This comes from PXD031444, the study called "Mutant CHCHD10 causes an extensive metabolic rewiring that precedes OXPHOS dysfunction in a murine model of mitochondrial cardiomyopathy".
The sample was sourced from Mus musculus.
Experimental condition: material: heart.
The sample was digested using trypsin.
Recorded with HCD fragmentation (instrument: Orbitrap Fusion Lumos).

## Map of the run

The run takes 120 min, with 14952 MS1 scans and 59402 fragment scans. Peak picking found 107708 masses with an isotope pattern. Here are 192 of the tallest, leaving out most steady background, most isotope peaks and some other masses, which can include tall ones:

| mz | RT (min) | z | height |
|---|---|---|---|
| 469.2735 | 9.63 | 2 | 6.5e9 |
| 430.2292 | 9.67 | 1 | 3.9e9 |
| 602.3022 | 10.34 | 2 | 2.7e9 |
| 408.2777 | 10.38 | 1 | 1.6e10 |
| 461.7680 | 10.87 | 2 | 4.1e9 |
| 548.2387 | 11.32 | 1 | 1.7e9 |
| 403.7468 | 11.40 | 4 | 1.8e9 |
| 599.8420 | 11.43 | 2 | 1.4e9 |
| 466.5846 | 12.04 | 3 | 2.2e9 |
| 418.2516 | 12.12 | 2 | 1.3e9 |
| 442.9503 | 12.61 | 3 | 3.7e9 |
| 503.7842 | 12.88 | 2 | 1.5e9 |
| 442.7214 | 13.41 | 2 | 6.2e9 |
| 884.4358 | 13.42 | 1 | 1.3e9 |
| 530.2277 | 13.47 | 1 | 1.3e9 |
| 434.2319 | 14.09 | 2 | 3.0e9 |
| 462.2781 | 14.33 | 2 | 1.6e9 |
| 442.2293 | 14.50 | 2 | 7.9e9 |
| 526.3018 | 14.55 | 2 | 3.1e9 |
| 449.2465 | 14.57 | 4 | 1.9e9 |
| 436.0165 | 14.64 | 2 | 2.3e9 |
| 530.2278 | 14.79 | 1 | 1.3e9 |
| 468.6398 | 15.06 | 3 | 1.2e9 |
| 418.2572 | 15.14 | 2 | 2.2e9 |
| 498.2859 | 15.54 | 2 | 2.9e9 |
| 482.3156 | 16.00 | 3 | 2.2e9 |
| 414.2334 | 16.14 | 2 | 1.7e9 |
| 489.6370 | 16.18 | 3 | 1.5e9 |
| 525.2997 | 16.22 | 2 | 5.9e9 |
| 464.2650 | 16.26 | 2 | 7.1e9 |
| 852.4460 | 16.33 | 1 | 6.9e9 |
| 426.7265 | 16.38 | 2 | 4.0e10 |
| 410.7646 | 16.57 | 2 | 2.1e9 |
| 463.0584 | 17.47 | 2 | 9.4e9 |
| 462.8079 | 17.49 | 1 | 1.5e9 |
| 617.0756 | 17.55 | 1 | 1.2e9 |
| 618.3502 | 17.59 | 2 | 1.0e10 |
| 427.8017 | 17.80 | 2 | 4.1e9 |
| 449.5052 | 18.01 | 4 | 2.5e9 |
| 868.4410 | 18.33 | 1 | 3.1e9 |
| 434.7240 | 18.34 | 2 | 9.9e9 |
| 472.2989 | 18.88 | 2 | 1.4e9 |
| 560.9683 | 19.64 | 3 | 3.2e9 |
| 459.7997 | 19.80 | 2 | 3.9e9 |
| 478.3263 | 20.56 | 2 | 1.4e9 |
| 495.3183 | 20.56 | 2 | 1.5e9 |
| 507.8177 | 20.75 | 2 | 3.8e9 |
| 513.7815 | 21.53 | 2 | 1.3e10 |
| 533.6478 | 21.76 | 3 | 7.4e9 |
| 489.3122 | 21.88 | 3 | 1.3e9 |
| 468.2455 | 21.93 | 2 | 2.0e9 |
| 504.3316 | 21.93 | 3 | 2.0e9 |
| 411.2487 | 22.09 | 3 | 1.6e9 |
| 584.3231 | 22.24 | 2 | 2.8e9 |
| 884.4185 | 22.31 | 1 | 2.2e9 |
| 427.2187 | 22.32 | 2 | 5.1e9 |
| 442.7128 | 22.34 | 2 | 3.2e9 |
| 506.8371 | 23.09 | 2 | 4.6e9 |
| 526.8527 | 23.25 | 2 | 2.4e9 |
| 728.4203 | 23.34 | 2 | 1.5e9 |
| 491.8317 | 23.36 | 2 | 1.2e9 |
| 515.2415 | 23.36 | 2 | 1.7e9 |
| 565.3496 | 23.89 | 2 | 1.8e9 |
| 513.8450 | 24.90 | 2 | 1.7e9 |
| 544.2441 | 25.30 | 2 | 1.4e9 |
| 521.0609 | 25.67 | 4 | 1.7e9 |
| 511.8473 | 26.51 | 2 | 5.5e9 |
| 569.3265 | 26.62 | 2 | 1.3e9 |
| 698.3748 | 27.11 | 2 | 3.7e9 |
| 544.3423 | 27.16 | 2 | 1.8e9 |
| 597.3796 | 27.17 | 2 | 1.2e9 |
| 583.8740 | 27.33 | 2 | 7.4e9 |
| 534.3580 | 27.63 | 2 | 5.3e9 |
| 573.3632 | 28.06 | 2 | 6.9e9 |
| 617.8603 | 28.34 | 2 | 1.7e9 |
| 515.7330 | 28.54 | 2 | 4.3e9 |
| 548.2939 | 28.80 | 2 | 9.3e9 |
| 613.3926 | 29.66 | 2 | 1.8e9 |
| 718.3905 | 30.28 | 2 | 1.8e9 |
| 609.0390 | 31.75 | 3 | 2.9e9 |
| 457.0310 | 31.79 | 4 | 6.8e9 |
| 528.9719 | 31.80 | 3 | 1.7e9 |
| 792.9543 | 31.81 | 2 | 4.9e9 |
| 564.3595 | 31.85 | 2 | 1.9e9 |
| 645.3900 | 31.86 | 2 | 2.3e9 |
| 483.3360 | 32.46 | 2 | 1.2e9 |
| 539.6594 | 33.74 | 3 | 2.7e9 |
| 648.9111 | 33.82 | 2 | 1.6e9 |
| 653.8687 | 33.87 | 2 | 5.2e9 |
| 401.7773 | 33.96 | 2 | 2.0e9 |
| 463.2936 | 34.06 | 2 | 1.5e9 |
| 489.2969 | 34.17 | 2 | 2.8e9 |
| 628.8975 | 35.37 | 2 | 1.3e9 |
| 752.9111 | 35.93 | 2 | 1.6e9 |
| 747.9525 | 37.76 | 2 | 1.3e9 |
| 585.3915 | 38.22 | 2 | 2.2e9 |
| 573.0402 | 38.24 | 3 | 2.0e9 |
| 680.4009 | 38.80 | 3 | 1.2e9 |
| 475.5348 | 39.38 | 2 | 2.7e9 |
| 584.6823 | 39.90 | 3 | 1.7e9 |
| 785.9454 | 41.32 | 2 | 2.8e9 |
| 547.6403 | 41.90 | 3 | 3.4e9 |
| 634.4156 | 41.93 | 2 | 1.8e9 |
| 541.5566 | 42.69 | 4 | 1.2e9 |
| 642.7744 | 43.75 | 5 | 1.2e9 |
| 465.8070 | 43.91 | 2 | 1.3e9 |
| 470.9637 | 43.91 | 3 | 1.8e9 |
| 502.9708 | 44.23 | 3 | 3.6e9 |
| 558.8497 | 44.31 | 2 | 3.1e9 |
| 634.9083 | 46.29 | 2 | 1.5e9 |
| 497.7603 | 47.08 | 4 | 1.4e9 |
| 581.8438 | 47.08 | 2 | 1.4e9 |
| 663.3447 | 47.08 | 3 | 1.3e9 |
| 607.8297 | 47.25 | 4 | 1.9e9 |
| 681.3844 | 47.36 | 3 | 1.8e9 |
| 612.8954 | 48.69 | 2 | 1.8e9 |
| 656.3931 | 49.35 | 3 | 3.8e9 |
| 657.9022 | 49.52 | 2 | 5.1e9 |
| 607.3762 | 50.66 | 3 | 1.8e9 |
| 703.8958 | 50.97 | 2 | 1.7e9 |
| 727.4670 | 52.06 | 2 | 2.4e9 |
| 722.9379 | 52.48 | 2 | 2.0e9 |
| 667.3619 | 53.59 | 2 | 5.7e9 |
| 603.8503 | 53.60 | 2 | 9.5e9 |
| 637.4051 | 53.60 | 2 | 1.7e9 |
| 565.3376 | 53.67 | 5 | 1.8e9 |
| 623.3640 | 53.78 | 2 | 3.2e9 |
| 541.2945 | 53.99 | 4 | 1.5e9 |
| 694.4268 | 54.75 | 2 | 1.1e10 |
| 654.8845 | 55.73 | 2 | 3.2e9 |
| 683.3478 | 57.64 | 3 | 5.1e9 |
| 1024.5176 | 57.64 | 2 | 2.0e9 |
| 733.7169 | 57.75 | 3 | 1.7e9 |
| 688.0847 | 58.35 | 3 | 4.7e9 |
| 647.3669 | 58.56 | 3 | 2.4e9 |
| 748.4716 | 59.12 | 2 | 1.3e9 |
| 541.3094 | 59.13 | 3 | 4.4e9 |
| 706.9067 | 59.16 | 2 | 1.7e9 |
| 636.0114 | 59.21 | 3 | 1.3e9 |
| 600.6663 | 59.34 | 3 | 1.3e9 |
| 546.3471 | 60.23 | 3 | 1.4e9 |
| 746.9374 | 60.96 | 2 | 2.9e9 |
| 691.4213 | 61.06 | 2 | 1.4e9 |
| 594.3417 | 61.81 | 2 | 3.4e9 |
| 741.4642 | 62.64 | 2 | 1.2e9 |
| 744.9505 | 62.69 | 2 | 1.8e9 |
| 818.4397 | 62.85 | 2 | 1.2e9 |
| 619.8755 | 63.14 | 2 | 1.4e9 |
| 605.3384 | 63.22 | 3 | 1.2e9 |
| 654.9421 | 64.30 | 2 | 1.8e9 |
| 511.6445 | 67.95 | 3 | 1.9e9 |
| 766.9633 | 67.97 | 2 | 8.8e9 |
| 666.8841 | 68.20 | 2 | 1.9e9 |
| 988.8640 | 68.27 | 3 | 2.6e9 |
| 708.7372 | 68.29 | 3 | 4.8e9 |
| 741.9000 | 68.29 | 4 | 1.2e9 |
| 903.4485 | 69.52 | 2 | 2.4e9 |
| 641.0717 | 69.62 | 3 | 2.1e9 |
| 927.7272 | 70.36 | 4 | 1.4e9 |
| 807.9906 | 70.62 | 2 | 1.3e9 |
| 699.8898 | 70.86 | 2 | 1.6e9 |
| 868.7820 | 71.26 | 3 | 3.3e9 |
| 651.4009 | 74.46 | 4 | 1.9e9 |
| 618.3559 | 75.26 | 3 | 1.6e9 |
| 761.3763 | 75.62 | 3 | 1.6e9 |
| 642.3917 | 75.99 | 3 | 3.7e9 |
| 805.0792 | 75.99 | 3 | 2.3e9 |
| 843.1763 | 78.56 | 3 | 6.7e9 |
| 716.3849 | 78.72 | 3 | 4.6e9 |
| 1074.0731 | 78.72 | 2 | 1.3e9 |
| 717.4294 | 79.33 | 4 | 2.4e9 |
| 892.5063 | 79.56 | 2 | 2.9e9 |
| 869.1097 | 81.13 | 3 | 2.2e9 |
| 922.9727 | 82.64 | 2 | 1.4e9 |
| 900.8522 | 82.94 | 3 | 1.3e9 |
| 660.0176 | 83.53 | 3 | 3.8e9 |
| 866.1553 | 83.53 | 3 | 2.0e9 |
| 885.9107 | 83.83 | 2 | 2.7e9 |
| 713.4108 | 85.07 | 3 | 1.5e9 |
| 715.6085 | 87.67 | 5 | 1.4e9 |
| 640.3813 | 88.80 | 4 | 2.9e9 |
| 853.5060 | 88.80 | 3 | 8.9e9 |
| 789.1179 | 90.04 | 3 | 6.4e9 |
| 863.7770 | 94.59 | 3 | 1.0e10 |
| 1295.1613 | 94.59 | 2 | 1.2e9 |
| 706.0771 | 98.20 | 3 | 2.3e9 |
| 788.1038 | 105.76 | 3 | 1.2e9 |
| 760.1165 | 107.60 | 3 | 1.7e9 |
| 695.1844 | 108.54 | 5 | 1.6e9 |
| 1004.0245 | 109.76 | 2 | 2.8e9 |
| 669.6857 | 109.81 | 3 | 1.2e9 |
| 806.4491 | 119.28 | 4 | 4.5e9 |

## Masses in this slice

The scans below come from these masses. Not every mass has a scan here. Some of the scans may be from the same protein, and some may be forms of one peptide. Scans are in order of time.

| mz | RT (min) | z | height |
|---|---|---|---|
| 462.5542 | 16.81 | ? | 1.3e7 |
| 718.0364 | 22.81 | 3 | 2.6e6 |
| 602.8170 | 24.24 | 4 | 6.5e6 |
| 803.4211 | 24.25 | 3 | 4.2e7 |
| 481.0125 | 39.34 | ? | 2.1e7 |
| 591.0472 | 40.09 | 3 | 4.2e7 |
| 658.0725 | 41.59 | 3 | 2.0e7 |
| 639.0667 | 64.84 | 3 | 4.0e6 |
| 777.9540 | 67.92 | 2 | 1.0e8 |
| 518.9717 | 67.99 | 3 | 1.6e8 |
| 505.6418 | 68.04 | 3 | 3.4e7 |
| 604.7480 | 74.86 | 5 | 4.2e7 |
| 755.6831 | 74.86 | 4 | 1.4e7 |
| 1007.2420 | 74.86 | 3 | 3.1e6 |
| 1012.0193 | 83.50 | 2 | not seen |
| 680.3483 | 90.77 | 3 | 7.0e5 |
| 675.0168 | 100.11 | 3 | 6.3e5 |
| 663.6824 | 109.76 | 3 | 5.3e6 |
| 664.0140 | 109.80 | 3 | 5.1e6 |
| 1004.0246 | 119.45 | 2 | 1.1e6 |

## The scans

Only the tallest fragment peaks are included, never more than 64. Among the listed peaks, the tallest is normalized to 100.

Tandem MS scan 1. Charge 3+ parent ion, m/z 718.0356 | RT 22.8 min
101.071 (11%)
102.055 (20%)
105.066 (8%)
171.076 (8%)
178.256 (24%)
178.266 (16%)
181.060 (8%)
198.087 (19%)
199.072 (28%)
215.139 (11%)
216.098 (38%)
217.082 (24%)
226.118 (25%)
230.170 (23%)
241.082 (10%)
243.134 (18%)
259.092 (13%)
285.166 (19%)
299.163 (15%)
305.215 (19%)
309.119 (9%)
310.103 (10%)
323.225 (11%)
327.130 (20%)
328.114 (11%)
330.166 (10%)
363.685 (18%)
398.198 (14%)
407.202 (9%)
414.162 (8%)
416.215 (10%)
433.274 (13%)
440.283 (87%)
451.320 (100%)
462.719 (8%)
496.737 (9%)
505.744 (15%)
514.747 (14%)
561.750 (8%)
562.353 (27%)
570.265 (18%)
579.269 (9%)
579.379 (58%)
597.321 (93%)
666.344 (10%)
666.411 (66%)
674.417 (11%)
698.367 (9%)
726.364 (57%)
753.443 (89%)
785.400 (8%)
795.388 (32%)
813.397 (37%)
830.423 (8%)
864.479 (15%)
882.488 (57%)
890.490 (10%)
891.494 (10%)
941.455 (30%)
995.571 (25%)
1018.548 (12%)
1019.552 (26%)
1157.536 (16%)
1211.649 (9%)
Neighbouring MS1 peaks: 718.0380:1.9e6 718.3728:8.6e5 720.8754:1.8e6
Marked peaks: 451.320 [y1], 597.321 [b2], 753.443 [y4], 440.283 [a1], 666.411 [y3], 579.379 [y2], 726.364 [b3], 882.488 [y5], 216.098 [int. SQ], 813.397 [b4], 795.388 [b4-H2O], 941.455 [b5], 199.072 [int. ES-H2O], 562.353 [y2-NH3], 995.571 [y6], 217.082 [int. ES], 102.055 [imm. E], 198.087 [int. SQ-H2O], 305.215 [intact tag], 243.134 [int. EL], 1157.536 [b7], 864.479 [y5-H2O], 259.092 [int. EE], 101.071 [imm. Q], 215.139 [int. EL-CO], 241.082 [int. EE-H2O], 330.166 [int. SEL], 1211.649 [y8], 698.367 [a3], 785.400 [a4]
Peptide: (tmtpro)-YEESQSELESSQK(tmtpro)
Confidence: 99%

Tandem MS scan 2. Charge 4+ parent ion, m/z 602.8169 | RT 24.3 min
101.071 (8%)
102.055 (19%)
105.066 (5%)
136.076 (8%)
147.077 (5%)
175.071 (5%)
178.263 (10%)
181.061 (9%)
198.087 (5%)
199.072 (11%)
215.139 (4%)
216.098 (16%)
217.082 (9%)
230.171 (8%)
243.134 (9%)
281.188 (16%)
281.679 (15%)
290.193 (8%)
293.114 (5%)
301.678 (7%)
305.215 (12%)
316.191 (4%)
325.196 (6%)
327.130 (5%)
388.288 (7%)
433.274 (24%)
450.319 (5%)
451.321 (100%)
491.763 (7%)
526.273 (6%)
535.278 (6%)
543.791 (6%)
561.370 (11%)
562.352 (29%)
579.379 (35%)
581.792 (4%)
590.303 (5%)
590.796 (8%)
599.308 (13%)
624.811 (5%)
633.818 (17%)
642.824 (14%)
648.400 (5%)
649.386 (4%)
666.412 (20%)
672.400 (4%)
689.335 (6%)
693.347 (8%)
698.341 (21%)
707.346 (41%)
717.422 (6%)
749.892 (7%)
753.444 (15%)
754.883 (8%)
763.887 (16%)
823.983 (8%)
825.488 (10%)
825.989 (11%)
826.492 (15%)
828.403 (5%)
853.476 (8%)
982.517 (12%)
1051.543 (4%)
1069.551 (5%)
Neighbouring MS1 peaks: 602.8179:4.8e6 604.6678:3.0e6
Compared with scan 1, this peptide measures about 256.15 Da heavier. The peaks in common include that scan's y1, y2, y3 and y4. Moved by the same mass: that scan's b2 to 853.476 (b4 here), b3 to 982.517 (b5 here), b4 to 1069.551 (b6 here).
Marked peaks: 451.321 [y1], 707.346 [b9 2+], 579.379 [y2], 562.352 [y2-NH3], 698.341 [b9-H2O 2+], 666.412 [y3], 102.055 [imm. E], 633.818 [b8-H2O 2+], 763.887 [b10 2+], 281.188 [b2 2+], 216.098 [int. SQ], 281.679 [y2-NH3 2+], 753.444 [y4], 642.824 [b8 2+], 599.308 [b7 2+], 982.517 [b5], 305.215 [intact tag], 561.370 [b2], 199.072 [int. ES-H2O], 243.134 [int. EL], 217.082 [int. ES], 754.883 [b10-H2O 2+], 590.796 [b7-NH3 2+], 136.076 [imm. Y], 290.193 [y2 2+], 101.071 [a1], 853.476 [b4], 491.763 [b5 2+], 535.278 [b6 2+], 526.273 [b6-H2O 2+], 325.196 [y3-NH3 2+], 1069.551 [b6], 198.087 [int. SQ-H2O], 293.114 [int. YE], 648.400 [y3-H2O], 175.071 [int. SS], 147.077 [int. SS-CO], 590.303 [b7-H2O 2+], 828.403 [b11 2+], 215.139 [int. EL-CO], 1051.543 [b6-H2O], 649.386 [y3-NH3]
Peptide: QK(tmtpro)YEESQSELESSQK(tmtpro)
Confidence: 95%

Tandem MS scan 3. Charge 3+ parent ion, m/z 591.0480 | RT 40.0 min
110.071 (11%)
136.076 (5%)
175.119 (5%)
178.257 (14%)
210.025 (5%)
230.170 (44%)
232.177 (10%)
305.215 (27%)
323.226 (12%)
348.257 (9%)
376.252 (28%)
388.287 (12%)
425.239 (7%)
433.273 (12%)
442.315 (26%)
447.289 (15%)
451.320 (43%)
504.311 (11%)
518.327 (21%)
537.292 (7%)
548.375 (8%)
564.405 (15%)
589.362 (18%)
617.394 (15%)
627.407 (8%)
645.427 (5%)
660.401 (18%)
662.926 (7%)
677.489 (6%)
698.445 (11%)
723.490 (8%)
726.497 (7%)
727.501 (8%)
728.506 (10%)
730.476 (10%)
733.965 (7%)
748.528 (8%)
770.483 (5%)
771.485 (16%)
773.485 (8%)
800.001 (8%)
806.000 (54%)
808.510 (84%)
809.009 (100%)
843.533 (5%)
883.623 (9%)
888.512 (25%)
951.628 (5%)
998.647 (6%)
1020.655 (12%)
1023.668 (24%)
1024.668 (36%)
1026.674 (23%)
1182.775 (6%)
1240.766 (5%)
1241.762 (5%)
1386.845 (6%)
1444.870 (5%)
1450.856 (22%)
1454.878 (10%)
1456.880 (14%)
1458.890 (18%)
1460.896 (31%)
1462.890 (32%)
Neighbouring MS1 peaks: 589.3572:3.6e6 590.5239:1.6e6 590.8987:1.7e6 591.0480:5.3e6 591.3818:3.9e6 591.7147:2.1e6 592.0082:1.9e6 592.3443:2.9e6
Marked peaks: 451.320 [y1], 376.252 [b1], 305.215 [intact tag], 442.315 [y2 2+], 888.512 [b7], 518.327 [b3], 589.362 [b4], 660.401 [b5], 447.289 [b2], 698.445 [y8 2+], 883.623 [y2], 348.257 [a1], 773.485 [b6], 627.407 [y6 2+], 662.926 [y7 2+], 998.647 [y3], 1182.775 [y5]
Peptide: (tmtpro)-AAAAALDK(tmtpro)K(tmtpro)
Confidence: 99%

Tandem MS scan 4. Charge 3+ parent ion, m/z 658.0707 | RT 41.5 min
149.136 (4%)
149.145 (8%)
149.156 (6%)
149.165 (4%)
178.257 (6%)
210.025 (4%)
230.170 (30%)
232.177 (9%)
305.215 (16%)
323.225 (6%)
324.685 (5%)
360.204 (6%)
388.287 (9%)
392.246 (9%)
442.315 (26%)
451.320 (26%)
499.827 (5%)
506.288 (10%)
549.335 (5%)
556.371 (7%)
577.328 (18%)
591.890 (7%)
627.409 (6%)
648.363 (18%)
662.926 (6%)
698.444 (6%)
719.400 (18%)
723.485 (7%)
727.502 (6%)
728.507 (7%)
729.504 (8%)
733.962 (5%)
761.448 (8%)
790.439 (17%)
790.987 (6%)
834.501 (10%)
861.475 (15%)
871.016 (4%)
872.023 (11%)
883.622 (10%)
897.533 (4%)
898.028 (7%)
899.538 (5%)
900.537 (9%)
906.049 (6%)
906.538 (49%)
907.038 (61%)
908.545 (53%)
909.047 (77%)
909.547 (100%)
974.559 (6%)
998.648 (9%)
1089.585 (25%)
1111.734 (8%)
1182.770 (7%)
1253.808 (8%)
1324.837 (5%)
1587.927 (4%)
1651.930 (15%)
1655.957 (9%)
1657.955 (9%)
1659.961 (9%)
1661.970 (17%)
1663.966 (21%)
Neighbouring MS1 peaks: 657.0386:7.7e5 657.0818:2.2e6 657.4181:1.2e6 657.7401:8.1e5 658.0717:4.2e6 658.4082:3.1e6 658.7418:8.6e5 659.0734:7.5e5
Against scan 3, the neutral mass is about 201.07 Da heavier. Recurring here: that scan's y1, y2, y2 2+, y3, y5, y6 2+, y7 2+ and y8 2+. Shifted by that mass: that scan's b1 to 577.328 (b3 here), b2 to 648.363 (b4 here), b3 to 719.400 (b5 here), b4 to 790.439 (b6 here), b5 to 861.475 (b7 here).
Marked peaks: 442.315 [y2 2+], 451.320 [y1], 1089.585 [b9], 648.363 [b4], 719.400 [b5], 577.328 [b3], 790.439 [b6], 305.215 [intact tag], 861.475 [b7], 883.622 [y2], 506.288 [b2], 392.246 [b1], 998.648 [y3], 1253.808 [y6], 761.448 [b10 2+], 1111.734 [y4], 591.890 [y5 2+], 556.371 [y4 2+], 1182.770 [y5], 974.559 [b8], 790.987 [y10 2+], 627.409 [y6 2+], 698.444 [y8 2+], 662.926 [y7 2+], 499.827 [y3 2+], 549.335 [a3], 1324.837 [y7], 733.962 [y9 2+]
Peptide: (tmtpro)-SNAAAAALDK(tmtpro)K(tmtpro)
Confidence: 99%

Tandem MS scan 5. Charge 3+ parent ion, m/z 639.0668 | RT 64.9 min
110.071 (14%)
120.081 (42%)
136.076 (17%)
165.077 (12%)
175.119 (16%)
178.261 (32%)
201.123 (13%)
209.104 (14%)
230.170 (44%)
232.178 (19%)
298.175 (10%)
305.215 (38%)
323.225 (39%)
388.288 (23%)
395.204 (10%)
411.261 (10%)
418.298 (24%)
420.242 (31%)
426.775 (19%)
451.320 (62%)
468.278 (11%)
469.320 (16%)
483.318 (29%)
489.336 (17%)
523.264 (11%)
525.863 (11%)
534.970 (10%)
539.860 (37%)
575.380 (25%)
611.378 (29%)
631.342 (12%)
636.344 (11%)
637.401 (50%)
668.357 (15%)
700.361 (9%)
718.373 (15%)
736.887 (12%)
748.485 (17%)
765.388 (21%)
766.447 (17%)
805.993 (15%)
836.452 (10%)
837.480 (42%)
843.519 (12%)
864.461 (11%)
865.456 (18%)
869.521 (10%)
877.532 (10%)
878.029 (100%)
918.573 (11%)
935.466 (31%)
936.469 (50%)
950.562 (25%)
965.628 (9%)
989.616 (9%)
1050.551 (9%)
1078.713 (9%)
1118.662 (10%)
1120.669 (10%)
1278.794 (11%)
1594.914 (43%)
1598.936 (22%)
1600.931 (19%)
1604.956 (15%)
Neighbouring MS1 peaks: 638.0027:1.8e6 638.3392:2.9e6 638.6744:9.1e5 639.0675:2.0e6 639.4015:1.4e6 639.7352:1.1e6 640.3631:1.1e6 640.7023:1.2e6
Marked peaks: 451.320 [y1], 637.401 [y2], 837.480 [y4], 305.215 [intact tag], 539.860 [b4 2+], 420.242 [b1], 483.318 [b3 2+], 575.380 [b5 2+], 950.562 [y5], 426.775 [b2 2+], 748.485 [y7 2+], 766.447 [y3], 1278.794 [b6], 1078.713 [b4], 965.628 [b3]
Peptide: (tmtpro)-DK(tmtpro)ILAEWK(tmtpro)
Confidence: 99%

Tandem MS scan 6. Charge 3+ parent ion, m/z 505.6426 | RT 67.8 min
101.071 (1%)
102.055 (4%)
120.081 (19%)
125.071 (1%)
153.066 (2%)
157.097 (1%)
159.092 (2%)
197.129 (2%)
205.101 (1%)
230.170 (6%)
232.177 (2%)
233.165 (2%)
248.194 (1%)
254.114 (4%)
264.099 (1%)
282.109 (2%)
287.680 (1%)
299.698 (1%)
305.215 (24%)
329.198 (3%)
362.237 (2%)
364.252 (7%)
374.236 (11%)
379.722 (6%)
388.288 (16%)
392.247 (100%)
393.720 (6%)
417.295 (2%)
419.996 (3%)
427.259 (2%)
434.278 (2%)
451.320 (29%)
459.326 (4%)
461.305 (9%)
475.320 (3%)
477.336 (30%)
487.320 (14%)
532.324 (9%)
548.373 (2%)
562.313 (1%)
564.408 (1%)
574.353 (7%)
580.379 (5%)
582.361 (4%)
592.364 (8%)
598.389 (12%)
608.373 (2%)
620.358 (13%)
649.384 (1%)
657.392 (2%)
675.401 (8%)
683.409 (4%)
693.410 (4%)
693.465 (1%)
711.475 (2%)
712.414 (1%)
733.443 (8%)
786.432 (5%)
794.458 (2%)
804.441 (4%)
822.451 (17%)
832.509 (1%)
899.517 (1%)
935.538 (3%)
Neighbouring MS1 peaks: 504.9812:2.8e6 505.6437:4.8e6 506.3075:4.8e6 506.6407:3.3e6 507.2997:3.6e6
Marked peaks: nothing assigned
Peptide: unassigned

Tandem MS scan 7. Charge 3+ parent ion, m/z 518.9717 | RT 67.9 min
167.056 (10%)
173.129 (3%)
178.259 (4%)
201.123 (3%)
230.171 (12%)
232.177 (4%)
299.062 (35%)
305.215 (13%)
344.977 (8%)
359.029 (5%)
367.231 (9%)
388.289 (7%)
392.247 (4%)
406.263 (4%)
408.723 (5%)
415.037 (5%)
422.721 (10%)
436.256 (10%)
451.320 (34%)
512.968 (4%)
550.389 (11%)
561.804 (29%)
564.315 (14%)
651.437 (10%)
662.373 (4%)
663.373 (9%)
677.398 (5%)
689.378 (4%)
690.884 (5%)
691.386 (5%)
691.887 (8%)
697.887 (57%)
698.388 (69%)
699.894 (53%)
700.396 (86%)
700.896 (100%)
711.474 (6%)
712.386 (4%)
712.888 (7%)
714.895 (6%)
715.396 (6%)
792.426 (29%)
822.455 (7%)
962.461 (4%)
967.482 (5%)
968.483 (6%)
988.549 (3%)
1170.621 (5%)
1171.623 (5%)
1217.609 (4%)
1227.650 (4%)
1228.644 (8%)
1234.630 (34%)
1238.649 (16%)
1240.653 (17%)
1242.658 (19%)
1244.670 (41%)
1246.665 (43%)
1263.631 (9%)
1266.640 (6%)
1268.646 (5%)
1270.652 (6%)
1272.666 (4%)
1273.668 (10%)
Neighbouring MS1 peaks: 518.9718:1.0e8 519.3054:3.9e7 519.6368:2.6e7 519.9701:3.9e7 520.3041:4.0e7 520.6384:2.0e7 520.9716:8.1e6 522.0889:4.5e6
Marked peaks: nothing assigned
Peptide: no reliable match

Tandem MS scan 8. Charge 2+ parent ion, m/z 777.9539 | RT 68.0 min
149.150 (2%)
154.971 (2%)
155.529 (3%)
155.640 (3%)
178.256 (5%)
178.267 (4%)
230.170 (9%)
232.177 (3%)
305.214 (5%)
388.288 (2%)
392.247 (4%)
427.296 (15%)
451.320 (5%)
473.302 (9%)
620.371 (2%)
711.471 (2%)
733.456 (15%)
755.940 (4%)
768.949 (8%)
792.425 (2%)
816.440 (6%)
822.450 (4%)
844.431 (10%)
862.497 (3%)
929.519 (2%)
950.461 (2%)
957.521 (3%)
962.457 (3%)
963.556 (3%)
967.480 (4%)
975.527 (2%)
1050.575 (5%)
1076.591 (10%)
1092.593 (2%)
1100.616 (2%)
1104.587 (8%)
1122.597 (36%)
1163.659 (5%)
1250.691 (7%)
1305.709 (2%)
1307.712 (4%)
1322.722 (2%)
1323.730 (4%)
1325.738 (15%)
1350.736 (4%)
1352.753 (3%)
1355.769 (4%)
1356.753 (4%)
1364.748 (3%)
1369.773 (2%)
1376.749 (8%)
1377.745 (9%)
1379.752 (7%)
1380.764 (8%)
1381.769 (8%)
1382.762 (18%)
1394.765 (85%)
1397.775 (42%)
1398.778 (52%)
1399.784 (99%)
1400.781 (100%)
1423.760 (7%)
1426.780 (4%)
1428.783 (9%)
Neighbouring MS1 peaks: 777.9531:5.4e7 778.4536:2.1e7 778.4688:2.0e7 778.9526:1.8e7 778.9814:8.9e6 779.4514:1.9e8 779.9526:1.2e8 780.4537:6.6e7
Marked peaks: 1076.591 [a7], 844.431 [b5], 1104.587 [b7], 768.949 [precursor-H2O 2+], 816.440 [a5], 451.320 [y1], 1050.575 [y6], 305.214 [intact tag], 1163.659 [y7], 392.247 [b1], 963.556 [y5], 862.497 [y4], 957.521 [b6], 929.519 [a6], 711.471 [y3]
Peptide: (tmtpro)-SLSTELFK(tmtpro) with a sodium ion in place of a proton (+21.982 Da); the site is not settled
Confidence: 20%
Other possibilities: (tmtpro)-SLSTEIFK(tmtpro) + a sodium ion in place of a proton (+21.982 Da) (site open) 20%
The sequence fits with Ile and with Leu.

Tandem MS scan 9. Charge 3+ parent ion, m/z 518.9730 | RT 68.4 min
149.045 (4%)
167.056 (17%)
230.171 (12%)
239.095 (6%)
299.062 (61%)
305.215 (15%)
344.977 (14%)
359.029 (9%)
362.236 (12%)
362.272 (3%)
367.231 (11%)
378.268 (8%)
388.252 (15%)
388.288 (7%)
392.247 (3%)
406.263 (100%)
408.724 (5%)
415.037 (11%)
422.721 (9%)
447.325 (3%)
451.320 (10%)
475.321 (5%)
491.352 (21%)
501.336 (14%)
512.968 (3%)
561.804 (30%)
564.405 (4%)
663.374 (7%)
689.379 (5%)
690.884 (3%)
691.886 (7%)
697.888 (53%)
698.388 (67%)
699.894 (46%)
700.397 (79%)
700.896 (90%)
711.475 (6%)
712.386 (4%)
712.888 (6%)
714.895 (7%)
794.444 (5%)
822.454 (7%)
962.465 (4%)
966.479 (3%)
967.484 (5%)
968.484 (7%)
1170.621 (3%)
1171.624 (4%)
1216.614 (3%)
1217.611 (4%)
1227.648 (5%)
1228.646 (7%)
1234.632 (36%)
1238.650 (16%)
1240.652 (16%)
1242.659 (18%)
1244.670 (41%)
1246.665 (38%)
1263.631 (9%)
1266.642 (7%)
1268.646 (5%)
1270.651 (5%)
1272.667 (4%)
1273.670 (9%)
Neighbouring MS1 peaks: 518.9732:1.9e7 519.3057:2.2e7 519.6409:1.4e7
Marked peaks: nothing assigned
Peptide: unassigned

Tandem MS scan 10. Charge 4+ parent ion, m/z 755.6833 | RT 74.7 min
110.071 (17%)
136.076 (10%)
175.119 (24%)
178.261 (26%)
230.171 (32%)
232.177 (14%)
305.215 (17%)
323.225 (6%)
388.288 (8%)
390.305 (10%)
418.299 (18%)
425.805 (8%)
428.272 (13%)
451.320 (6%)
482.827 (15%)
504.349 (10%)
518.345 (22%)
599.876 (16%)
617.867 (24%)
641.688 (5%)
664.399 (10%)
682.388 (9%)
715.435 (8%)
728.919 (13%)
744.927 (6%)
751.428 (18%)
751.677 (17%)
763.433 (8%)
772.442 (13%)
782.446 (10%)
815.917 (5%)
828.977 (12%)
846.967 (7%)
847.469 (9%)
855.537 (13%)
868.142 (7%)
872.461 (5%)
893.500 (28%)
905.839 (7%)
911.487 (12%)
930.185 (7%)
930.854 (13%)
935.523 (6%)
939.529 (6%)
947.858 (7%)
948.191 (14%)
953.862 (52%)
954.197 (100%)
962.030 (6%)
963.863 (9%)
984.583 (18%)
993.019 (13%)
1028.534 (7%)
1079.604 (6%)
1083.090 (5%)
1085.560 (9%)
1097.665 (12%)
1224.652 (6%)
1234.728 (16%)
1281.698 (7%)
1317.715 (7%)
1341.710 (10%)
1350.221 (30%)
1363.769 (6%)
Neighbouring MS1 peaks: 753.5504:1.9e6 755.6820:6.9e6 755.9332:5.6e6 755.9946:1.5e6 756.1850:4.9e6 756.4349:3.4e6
Marked peaks: 893.500 [b10 2+], 175.119 [y1], 617.867 [y7 2+], 518.345 [b4 2+], 751.428 [precursor-NH3 4+], 418.299 [b1], 984.583 [y5], 751.677 [precursor-NH3 4+ 13C], 305.215 [intact tag], 110.071 [imm. H], 599.876 [b5 2+], 1234.728 [y7], 482.827 [b3 2+], 428.272 [y4 2+], 855.537 [y4], 728.919 [b7 2+], 993.019 [y13 2+], 772.442 [b8 2+], 911.487 [y12 2+], 828.977 [b9 2+], 1097.665 [y6], 664.399 [b6 2+], 782.446 [y10 2+], 136.076 [imm. Y], 390.305 [a1], 682.388 [y8 2+], 847.469 [y11 2+ 13C], 1085.560 [y15 2+], 763.433 [b8-H2O 2+], 425.805 [b2 2+], 868.142 [y16 3+], 846.967 [y11 2+], 1028.534 [y14 2+], 1363.769 [y8], 962.030 [b11 2+], 1083.090 [b13 2+], 641.688 [b11 3+]
Peptide: (tmtpro)-LK(tmtpro)NAYEESLEHLETFK(tmtpro)R
Confidence: 99%

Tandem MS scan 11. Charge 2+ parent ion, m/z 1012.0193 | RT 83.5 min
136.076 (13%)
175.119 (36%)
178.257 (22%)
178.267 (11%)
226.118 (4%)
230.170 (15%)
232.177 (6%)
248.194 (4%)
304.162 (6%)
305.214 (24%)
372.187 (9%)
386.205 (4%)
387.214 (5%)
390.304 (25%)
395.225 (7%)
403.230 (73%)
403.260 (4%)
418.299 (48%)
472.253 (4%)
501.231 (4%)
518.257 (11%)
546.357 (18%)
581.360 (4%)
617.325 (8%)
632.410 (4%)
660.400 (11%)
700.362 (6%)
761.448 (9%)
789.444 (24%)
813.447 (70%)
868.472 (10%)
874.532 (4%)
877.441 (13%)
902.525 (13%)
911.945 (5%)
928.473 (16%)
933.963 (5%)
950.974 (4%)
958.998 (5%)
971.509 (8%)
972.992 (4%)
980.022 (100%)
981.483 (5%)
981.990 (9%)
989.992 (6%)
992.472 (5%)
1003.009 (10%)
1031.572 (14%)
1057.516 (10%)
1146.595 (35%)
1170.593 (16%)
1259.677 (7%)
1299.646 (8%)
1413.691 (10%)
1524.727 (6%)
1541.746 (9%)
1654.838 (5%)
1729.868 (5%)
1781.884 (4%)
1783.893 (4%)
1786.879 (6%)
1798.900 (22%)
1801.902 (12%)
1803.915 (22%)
Marked peaks: 980.022 [precursor-CH4SO 2+], 403.230 [y3], 813.447 [y7-CH4SO], 418.299 [b1], 175.119 [y1], 1146.595 [b7], 390.304 [a1], 789.444 [b4], 305.214 [intact tag], 546.357 [b2], 1170.593 [y10-CH4SO], 928.473 [y8-CH4SO], 1031.572 [b6], 877.441 [y7], 902.525 [b5], 660.400 [b3], 518.257 [y4], 1003.009 [precursor-H2O 2+], 1413.691 [y12-CH4SO], 1057.516 [y9-CH4SO], 761.448 [a4], 1541.746 [y13-CH4SO], 617.325 [y5], 1299.646 [y11-CH4SO], 1259.677 [b8], 700.362 [y6-CH4SO], 304.162 [y2], 992.472 [y8], 874.532 [a5], 501.231 [y4-NH3], 632.410 [a3], 386.205 [y3-NH3]
Peptide: (tmtpro)-LQNEIEDLM(ox)VDVER
Confidence: 99%

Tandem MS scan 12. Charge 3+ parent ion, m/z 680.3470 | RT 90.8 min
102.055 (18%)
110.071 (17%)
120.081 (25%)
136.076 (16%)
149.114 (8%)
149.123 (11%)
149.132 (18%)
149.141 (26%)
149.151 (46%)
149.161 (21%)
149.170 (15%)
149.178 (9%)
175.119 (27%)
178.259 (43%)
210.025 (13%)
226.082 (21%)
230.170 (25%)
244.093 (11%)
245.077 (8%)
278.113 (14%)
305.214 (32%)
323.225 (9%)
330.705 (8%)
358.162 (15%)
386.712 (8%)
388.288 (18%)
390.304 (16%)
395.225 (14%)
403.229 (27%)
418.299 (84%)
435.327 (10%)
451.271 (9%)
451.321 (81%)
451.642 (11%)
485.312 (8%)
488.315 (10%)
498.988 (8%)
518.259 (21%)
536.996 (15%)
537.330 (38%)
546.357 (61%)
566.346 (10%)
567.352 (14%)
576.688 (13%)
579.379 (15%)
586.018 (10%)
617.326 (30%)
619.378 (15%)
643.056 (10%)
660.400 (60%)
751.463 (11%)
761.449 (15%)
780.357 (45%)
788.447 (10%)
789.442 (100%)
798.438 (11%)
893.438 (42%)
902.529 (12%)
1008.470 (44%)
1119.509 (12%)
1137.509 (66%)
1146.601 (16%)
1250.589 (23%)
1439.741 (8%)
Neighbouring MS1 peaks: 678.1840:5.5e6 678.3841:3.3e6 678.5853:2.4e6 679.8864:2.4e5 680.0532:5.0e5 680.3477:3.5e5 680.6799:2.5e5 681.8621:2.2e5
Relative to scan 11, this peptide measures about 16.00 Da heavier. Recurring here: that scan's b3, b4, b5, b7, y1, y3, y4 and y5. Moved by the same mass: that scan's y7 to 893.438, y8 to 1008.470.
Marked peaks: 789.442 [b4], 418.299 [b1], 1137.509 [y9], 546.357 [b2], 660.400 [b3], 780.357 [y6], 1008.470 [y8], 893.438 [y7], 305.214 [intact tag], 617.326 [y5], 175.119 [y1], 403.229 [y3], 1250.589 [y10], 518.259 [y4], 226.082 [int. NE-H2O], 102.055 [imm. E], 1146.601 [b7], 390.304 [a1], 761.449 [a4], 358.162 [int. IED], 902.529 [b5], 1119.509 [y9-H2O], 244.093 [int. NE], 245.077 [int. ED]
Peptide: (tmtpro)-LQNEIEDLM(diox)VDVER
Confidence: 90%

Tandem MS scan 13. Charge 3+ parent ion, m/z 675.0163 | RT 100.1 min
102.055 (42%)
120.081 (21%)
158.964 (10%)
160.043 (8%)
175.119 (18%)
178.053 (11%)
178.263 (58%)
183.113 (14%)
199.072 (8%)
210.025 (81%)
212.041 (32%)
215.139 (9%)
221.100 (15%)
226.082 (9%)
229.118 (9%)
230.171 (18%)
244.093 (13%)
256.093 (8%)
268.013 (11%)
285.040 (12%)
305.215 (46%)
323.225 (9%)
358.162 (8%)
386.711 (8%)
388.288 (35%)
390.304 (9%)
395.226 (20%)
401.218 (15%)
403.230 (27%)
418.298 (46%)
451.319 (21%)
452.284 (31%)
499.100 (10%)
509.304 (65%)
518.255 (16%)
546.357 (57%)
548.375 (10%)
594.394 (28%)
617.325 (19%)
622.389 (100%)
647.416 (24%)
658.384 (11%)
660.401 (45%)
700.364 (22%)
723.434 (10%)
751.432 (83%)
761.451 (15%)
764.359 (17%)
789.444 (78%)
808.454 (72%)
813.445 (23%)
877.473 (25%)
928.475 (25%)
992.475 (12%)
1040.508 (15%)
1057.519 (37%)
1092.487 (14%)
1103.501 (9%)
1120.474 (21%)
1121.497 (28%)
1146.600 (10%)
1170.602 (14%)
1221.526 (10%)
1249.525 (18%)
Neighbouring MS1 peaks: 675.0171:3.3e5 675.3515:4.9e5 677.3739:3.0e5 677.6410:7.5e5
Same neutral mass as scan 11, at another charge, but 17 min later. Shared peaks include scan 11's b3, b4, b7, y1, y3, y4, y5 and y8.
Marked peaks: 789.444 [b4], 546.357 [b2], 418.298 [b1], 305.215 [intact tag], 660.401 [b3], 102.055 [imm. E], 1057.519 [y9-CH4SO], 403.230 [y3], 928.475 [y8-CH4SO], 813.445 [y7-CH4SO], 700.364 [y6-CH4SO], 617.325 [y5], 175.119 [y1], 764.359 [y6], 518.255 [y4], 761.451 [a4], 1170.602 [y10-CH4SO], 992.475 [y8], 1146.600 [b7], 390.304 [a1], 1103.501 [y9-H2O], 358.162 [int. IED]
Peptide: (tmtpro)-LQNEIEDLM(ox)VDVER
Confidence: 99%

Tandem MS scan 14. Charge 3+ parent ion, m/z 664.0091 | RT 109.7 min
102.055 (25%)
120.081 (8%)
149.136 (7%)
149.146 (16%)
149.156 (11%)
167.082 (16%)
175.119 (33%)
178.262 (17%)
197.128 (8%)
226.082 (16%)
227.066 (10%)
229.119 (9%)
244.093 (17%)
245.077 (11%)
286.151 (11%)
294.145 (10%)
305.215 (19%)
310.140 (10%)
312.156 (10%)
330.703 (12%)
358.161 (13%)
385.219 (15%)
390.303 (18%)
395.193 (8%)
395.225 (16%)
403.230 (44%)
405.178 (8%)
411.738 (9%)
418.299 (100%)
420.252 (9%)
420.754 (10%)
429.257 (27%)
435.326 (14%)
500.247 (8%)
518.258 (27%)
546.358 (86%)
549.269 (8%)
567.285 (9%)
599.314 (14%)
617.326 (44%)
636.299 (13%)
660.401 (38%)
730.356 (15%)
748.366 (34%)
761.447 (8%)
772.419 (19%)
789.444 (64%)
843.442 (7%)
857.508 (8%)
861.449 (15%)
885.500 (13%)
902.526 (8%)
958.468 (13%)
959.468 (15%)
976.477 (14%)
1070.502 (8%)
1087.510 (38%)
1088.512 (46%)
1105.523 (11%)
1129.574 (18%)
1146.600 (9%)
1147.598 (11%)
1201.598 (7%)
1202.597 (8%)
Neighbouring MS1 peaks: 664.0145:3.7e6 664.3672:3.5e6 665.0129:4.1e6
Marked peaks: nothing assigned
Peptide: no peptide assigned

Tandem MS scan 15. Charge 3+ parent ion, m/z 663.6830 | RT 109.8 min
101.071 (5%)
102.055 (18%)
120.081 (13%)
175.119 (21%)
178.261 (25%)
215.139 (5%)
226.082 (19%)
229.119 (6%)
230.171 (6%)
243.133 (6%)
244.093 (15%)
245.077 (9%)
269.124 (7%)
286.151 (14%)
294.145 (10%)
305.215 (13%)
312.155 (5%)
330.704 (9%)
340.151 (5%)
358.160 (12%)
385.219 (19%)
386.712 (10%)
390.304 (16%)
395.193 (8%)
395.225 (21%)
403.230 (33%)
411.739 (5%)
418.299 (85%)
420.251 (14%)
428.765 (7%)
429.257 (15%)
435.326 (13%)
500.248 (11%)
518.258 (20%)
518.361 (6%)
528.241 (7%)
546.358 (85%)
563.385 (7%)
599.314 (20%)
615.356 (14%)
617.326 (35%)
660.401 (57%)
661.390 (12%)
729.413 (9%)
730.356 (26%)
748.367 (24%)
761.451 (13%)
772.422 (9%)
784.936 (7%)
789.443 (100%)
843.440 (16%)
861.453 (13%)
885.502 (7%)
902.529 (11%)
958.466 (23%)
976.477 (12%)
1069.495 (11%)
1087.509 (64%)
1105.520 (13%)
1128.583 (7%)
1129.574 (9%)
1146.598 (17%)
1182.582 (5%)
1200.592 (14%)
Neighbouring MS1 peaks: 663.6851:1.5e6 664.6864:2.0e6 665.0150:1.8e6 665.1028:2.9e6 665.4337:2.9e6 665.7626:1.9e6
Relative to scan 11, this peptide measures about 34.00 Da lighter. Recurring here: that scan's b1, b2, b3, b4, b5, b7 and y1. Shifted by that mass: scan 11's y7 to 843.440, y8 to 958.466.
Marked peaks: 789.443 [b4], 418.299 [b1], 546.358 [b2], 1087.509 [y9], 660.401 [b3], 730.356 [y6], 958.466 [y8], 175.119 [y1], 599.314 [y5], 226.082 [int. NE-H2O], 385.219 [y3], 102.055 [imm. E], 1146.598 [b7], 843.440 [y7], 390.304 [a1], 244.093 [int. NE], 286.151 [y2], 1200.592 [y10], 305.215 [intact tag], 761.451 [a4], 358.160 [int. IED], 500.248 [y4], 902.529 [b5], 1069.495 [y9-H2O], 245.077 [int. ED], 772.422 [b4-NH3], 1129.574 [b7-NH3], 1128.583 [b7-H2O], 269.124 [y2-NH3], 885.502 [b5-NH3], 518.361 [a2], 243.133 [int. EI], 229.119 [int. DL], 1182.582 [y10-H2O], 340.151 [int. IED-H2O], 101.071 [imm. Q], 215.139 [int. EI-CO]
Peptide: (tmtpro)-LQNEIEDLMVDVE(-h2o)R
Confidence: 75%
Other possibilities: (tmtpro)-LQNEIED(-h2o)LMVDVER 5%
The doubt is over which residue is modified.

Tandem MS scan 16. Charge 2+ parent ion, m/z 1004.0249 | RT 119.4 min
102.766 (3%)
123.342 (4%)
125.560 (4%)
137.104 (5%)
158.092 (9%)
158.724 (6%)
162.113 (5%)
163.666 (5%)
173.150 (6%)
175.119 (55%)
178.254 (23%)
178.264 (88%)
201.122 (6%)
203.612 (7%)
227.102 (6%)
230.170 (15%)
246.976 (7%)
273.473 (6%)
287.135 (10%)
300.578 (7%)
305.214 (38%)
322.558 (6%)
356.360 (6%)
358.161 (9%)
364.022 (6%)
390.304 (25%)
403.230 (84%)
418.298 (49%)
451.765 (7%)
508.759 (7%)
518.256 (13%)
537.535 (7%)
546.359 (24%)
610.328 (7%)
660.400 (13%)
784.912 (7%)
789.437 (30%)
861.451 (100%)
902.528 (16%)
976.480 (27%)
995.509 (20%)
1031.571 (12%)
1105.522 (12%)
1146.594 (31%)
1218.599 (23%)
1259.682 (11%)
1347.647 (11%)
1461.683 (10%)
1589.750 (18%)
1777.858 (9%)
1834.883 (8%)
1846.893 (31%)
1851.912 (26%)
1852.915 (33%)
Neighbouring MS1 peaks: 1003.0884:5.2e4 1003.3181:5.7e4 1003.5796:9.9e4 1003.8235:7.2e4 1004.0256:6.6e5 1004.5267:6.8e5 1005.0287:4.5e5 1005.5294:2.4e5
Against scan 11, the neutral mass is about 15.99 Da lighter. Recurring here: that scan's b4, b5, b6, b7, b8, y1, y3 and y4. Moved by the same mass: scan 11's y7 to 861.451, y8 to 976.480.
Marked peaks: 861.451 [y7], 403.230 [y3], 175.119 [y1], 418.298 [b1], 305.214 [intact tag], 1146.594 [b7], 789.437 [b4], 976.480 [y8], 390.304 [a1], 546.359 [b2], 1218.599 [y10], 995.509 [precursor-NH3 2+], 1589.750 [y13], 902.528 [b5], 660.400 [b3], 518.256 [y4], 1031.571 [b6], 1105.522 [y9], 1259.682 [b8], 1347.647 [y11], 1461.683 [y12], 287.135 [y2-NH3], 358.161 [int. IED], 158.092 [y1-NH3]
Peptide: (tmtpro)-LQNEIEDLMVDVER
Confidence: 99%

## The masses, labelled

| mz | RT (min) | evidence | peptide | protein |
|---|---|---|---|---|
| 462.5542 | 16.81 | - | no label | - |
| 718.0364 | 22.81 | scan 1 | (tmtpro)-YEESQSELESSQK(tmtpro) | Myh6 (or a close relative) |
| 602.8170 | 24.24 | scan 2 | QK(tmtpro)YEESQSELESSQK(tmtpro) | Myh6 (or a close relative) |
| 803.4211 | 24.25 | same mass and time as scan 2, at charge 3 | QK(tmtpro)YEESQSELESSQK(tmtpro) | Myh6 (or a close relative) |
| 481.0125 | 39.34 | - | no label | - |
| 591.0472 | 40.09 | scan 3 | (tmtpro)-AAAAALDK(tmtpro)K(tmtpro) | Myh6 (or a close relative) |
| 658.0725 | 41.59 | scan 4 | (tmtpro)-SNAAAAALDK(tmtpro)K(tmtpro) | Myh6 (or a close relative) |
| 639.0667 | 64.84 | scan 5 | (tmtpro)-DK(tmtpro)ILAEWK(tmtpro) | Myh6 (or a close relative) |
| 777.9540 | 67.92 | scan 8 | (tmtpro)-SLSTELFK(tmtpro) with a sodium ion in place of a proton (+21.982 Da) (unlocalised) (only a guess) | Myh6 (or a close relative), if the peptide is right |
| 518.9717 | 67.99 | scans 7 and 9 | no label | - |
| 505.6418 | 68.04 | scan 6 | no label | - |
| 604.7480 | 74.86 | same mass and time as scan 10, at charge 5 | (tmtpro)-LK(tmtpro)NAYEESLEHLETFK(tmtpro)R | Myh6 (or a close relative) |
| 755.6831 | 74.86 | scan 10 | (tmtpro)-LK(tmtpro)NAYEESLEHLETFK(tmtpro)R | Myh6 (or a close relative) |
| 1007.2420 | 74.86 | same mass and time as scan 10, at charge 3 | (tmtpro)-LK(tmtpro)NAYEESLEHLETFK(tmtpro)R | Myh6 (or a close relative) |
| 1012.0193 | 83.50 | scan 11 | (tmtpro)-LQNEIEDLM(ox)VDVER | Myh6 (or a close relative) |
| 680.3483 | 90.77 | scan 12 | (tmtpro)-LQNEIEDLM(diox)VDVER | Myh6 (or a close relative) |
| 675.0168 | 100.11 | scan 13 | (tmtpro)-LQNEIEDLM(ox)VDVER | Myh6 (or a close relative) |
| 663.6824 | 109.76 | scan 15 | (tmtpro)-LQNEIEDLMVDVE(-h2o)R (uncertain) | Myh6 (or a close relative), if the peptide is right |
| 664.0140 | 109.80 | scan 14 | no label | - |
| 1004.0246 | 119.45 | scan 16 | (tmtpro)-LQNEIEDLMVDVER | Myh6 (or a close relative) |

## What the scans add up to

- Scans 1, 2, 3, 4, 5, 10, 11, 12, 13 and 16: 7 peptides of Myosin-6 (Myh6, Q02566). These scans cover residues 1423-1447, 1452-1474 and 1486-1502 of its 1938 residues. Each could also come from a close relative. Scans 8 and 15 may belong here too.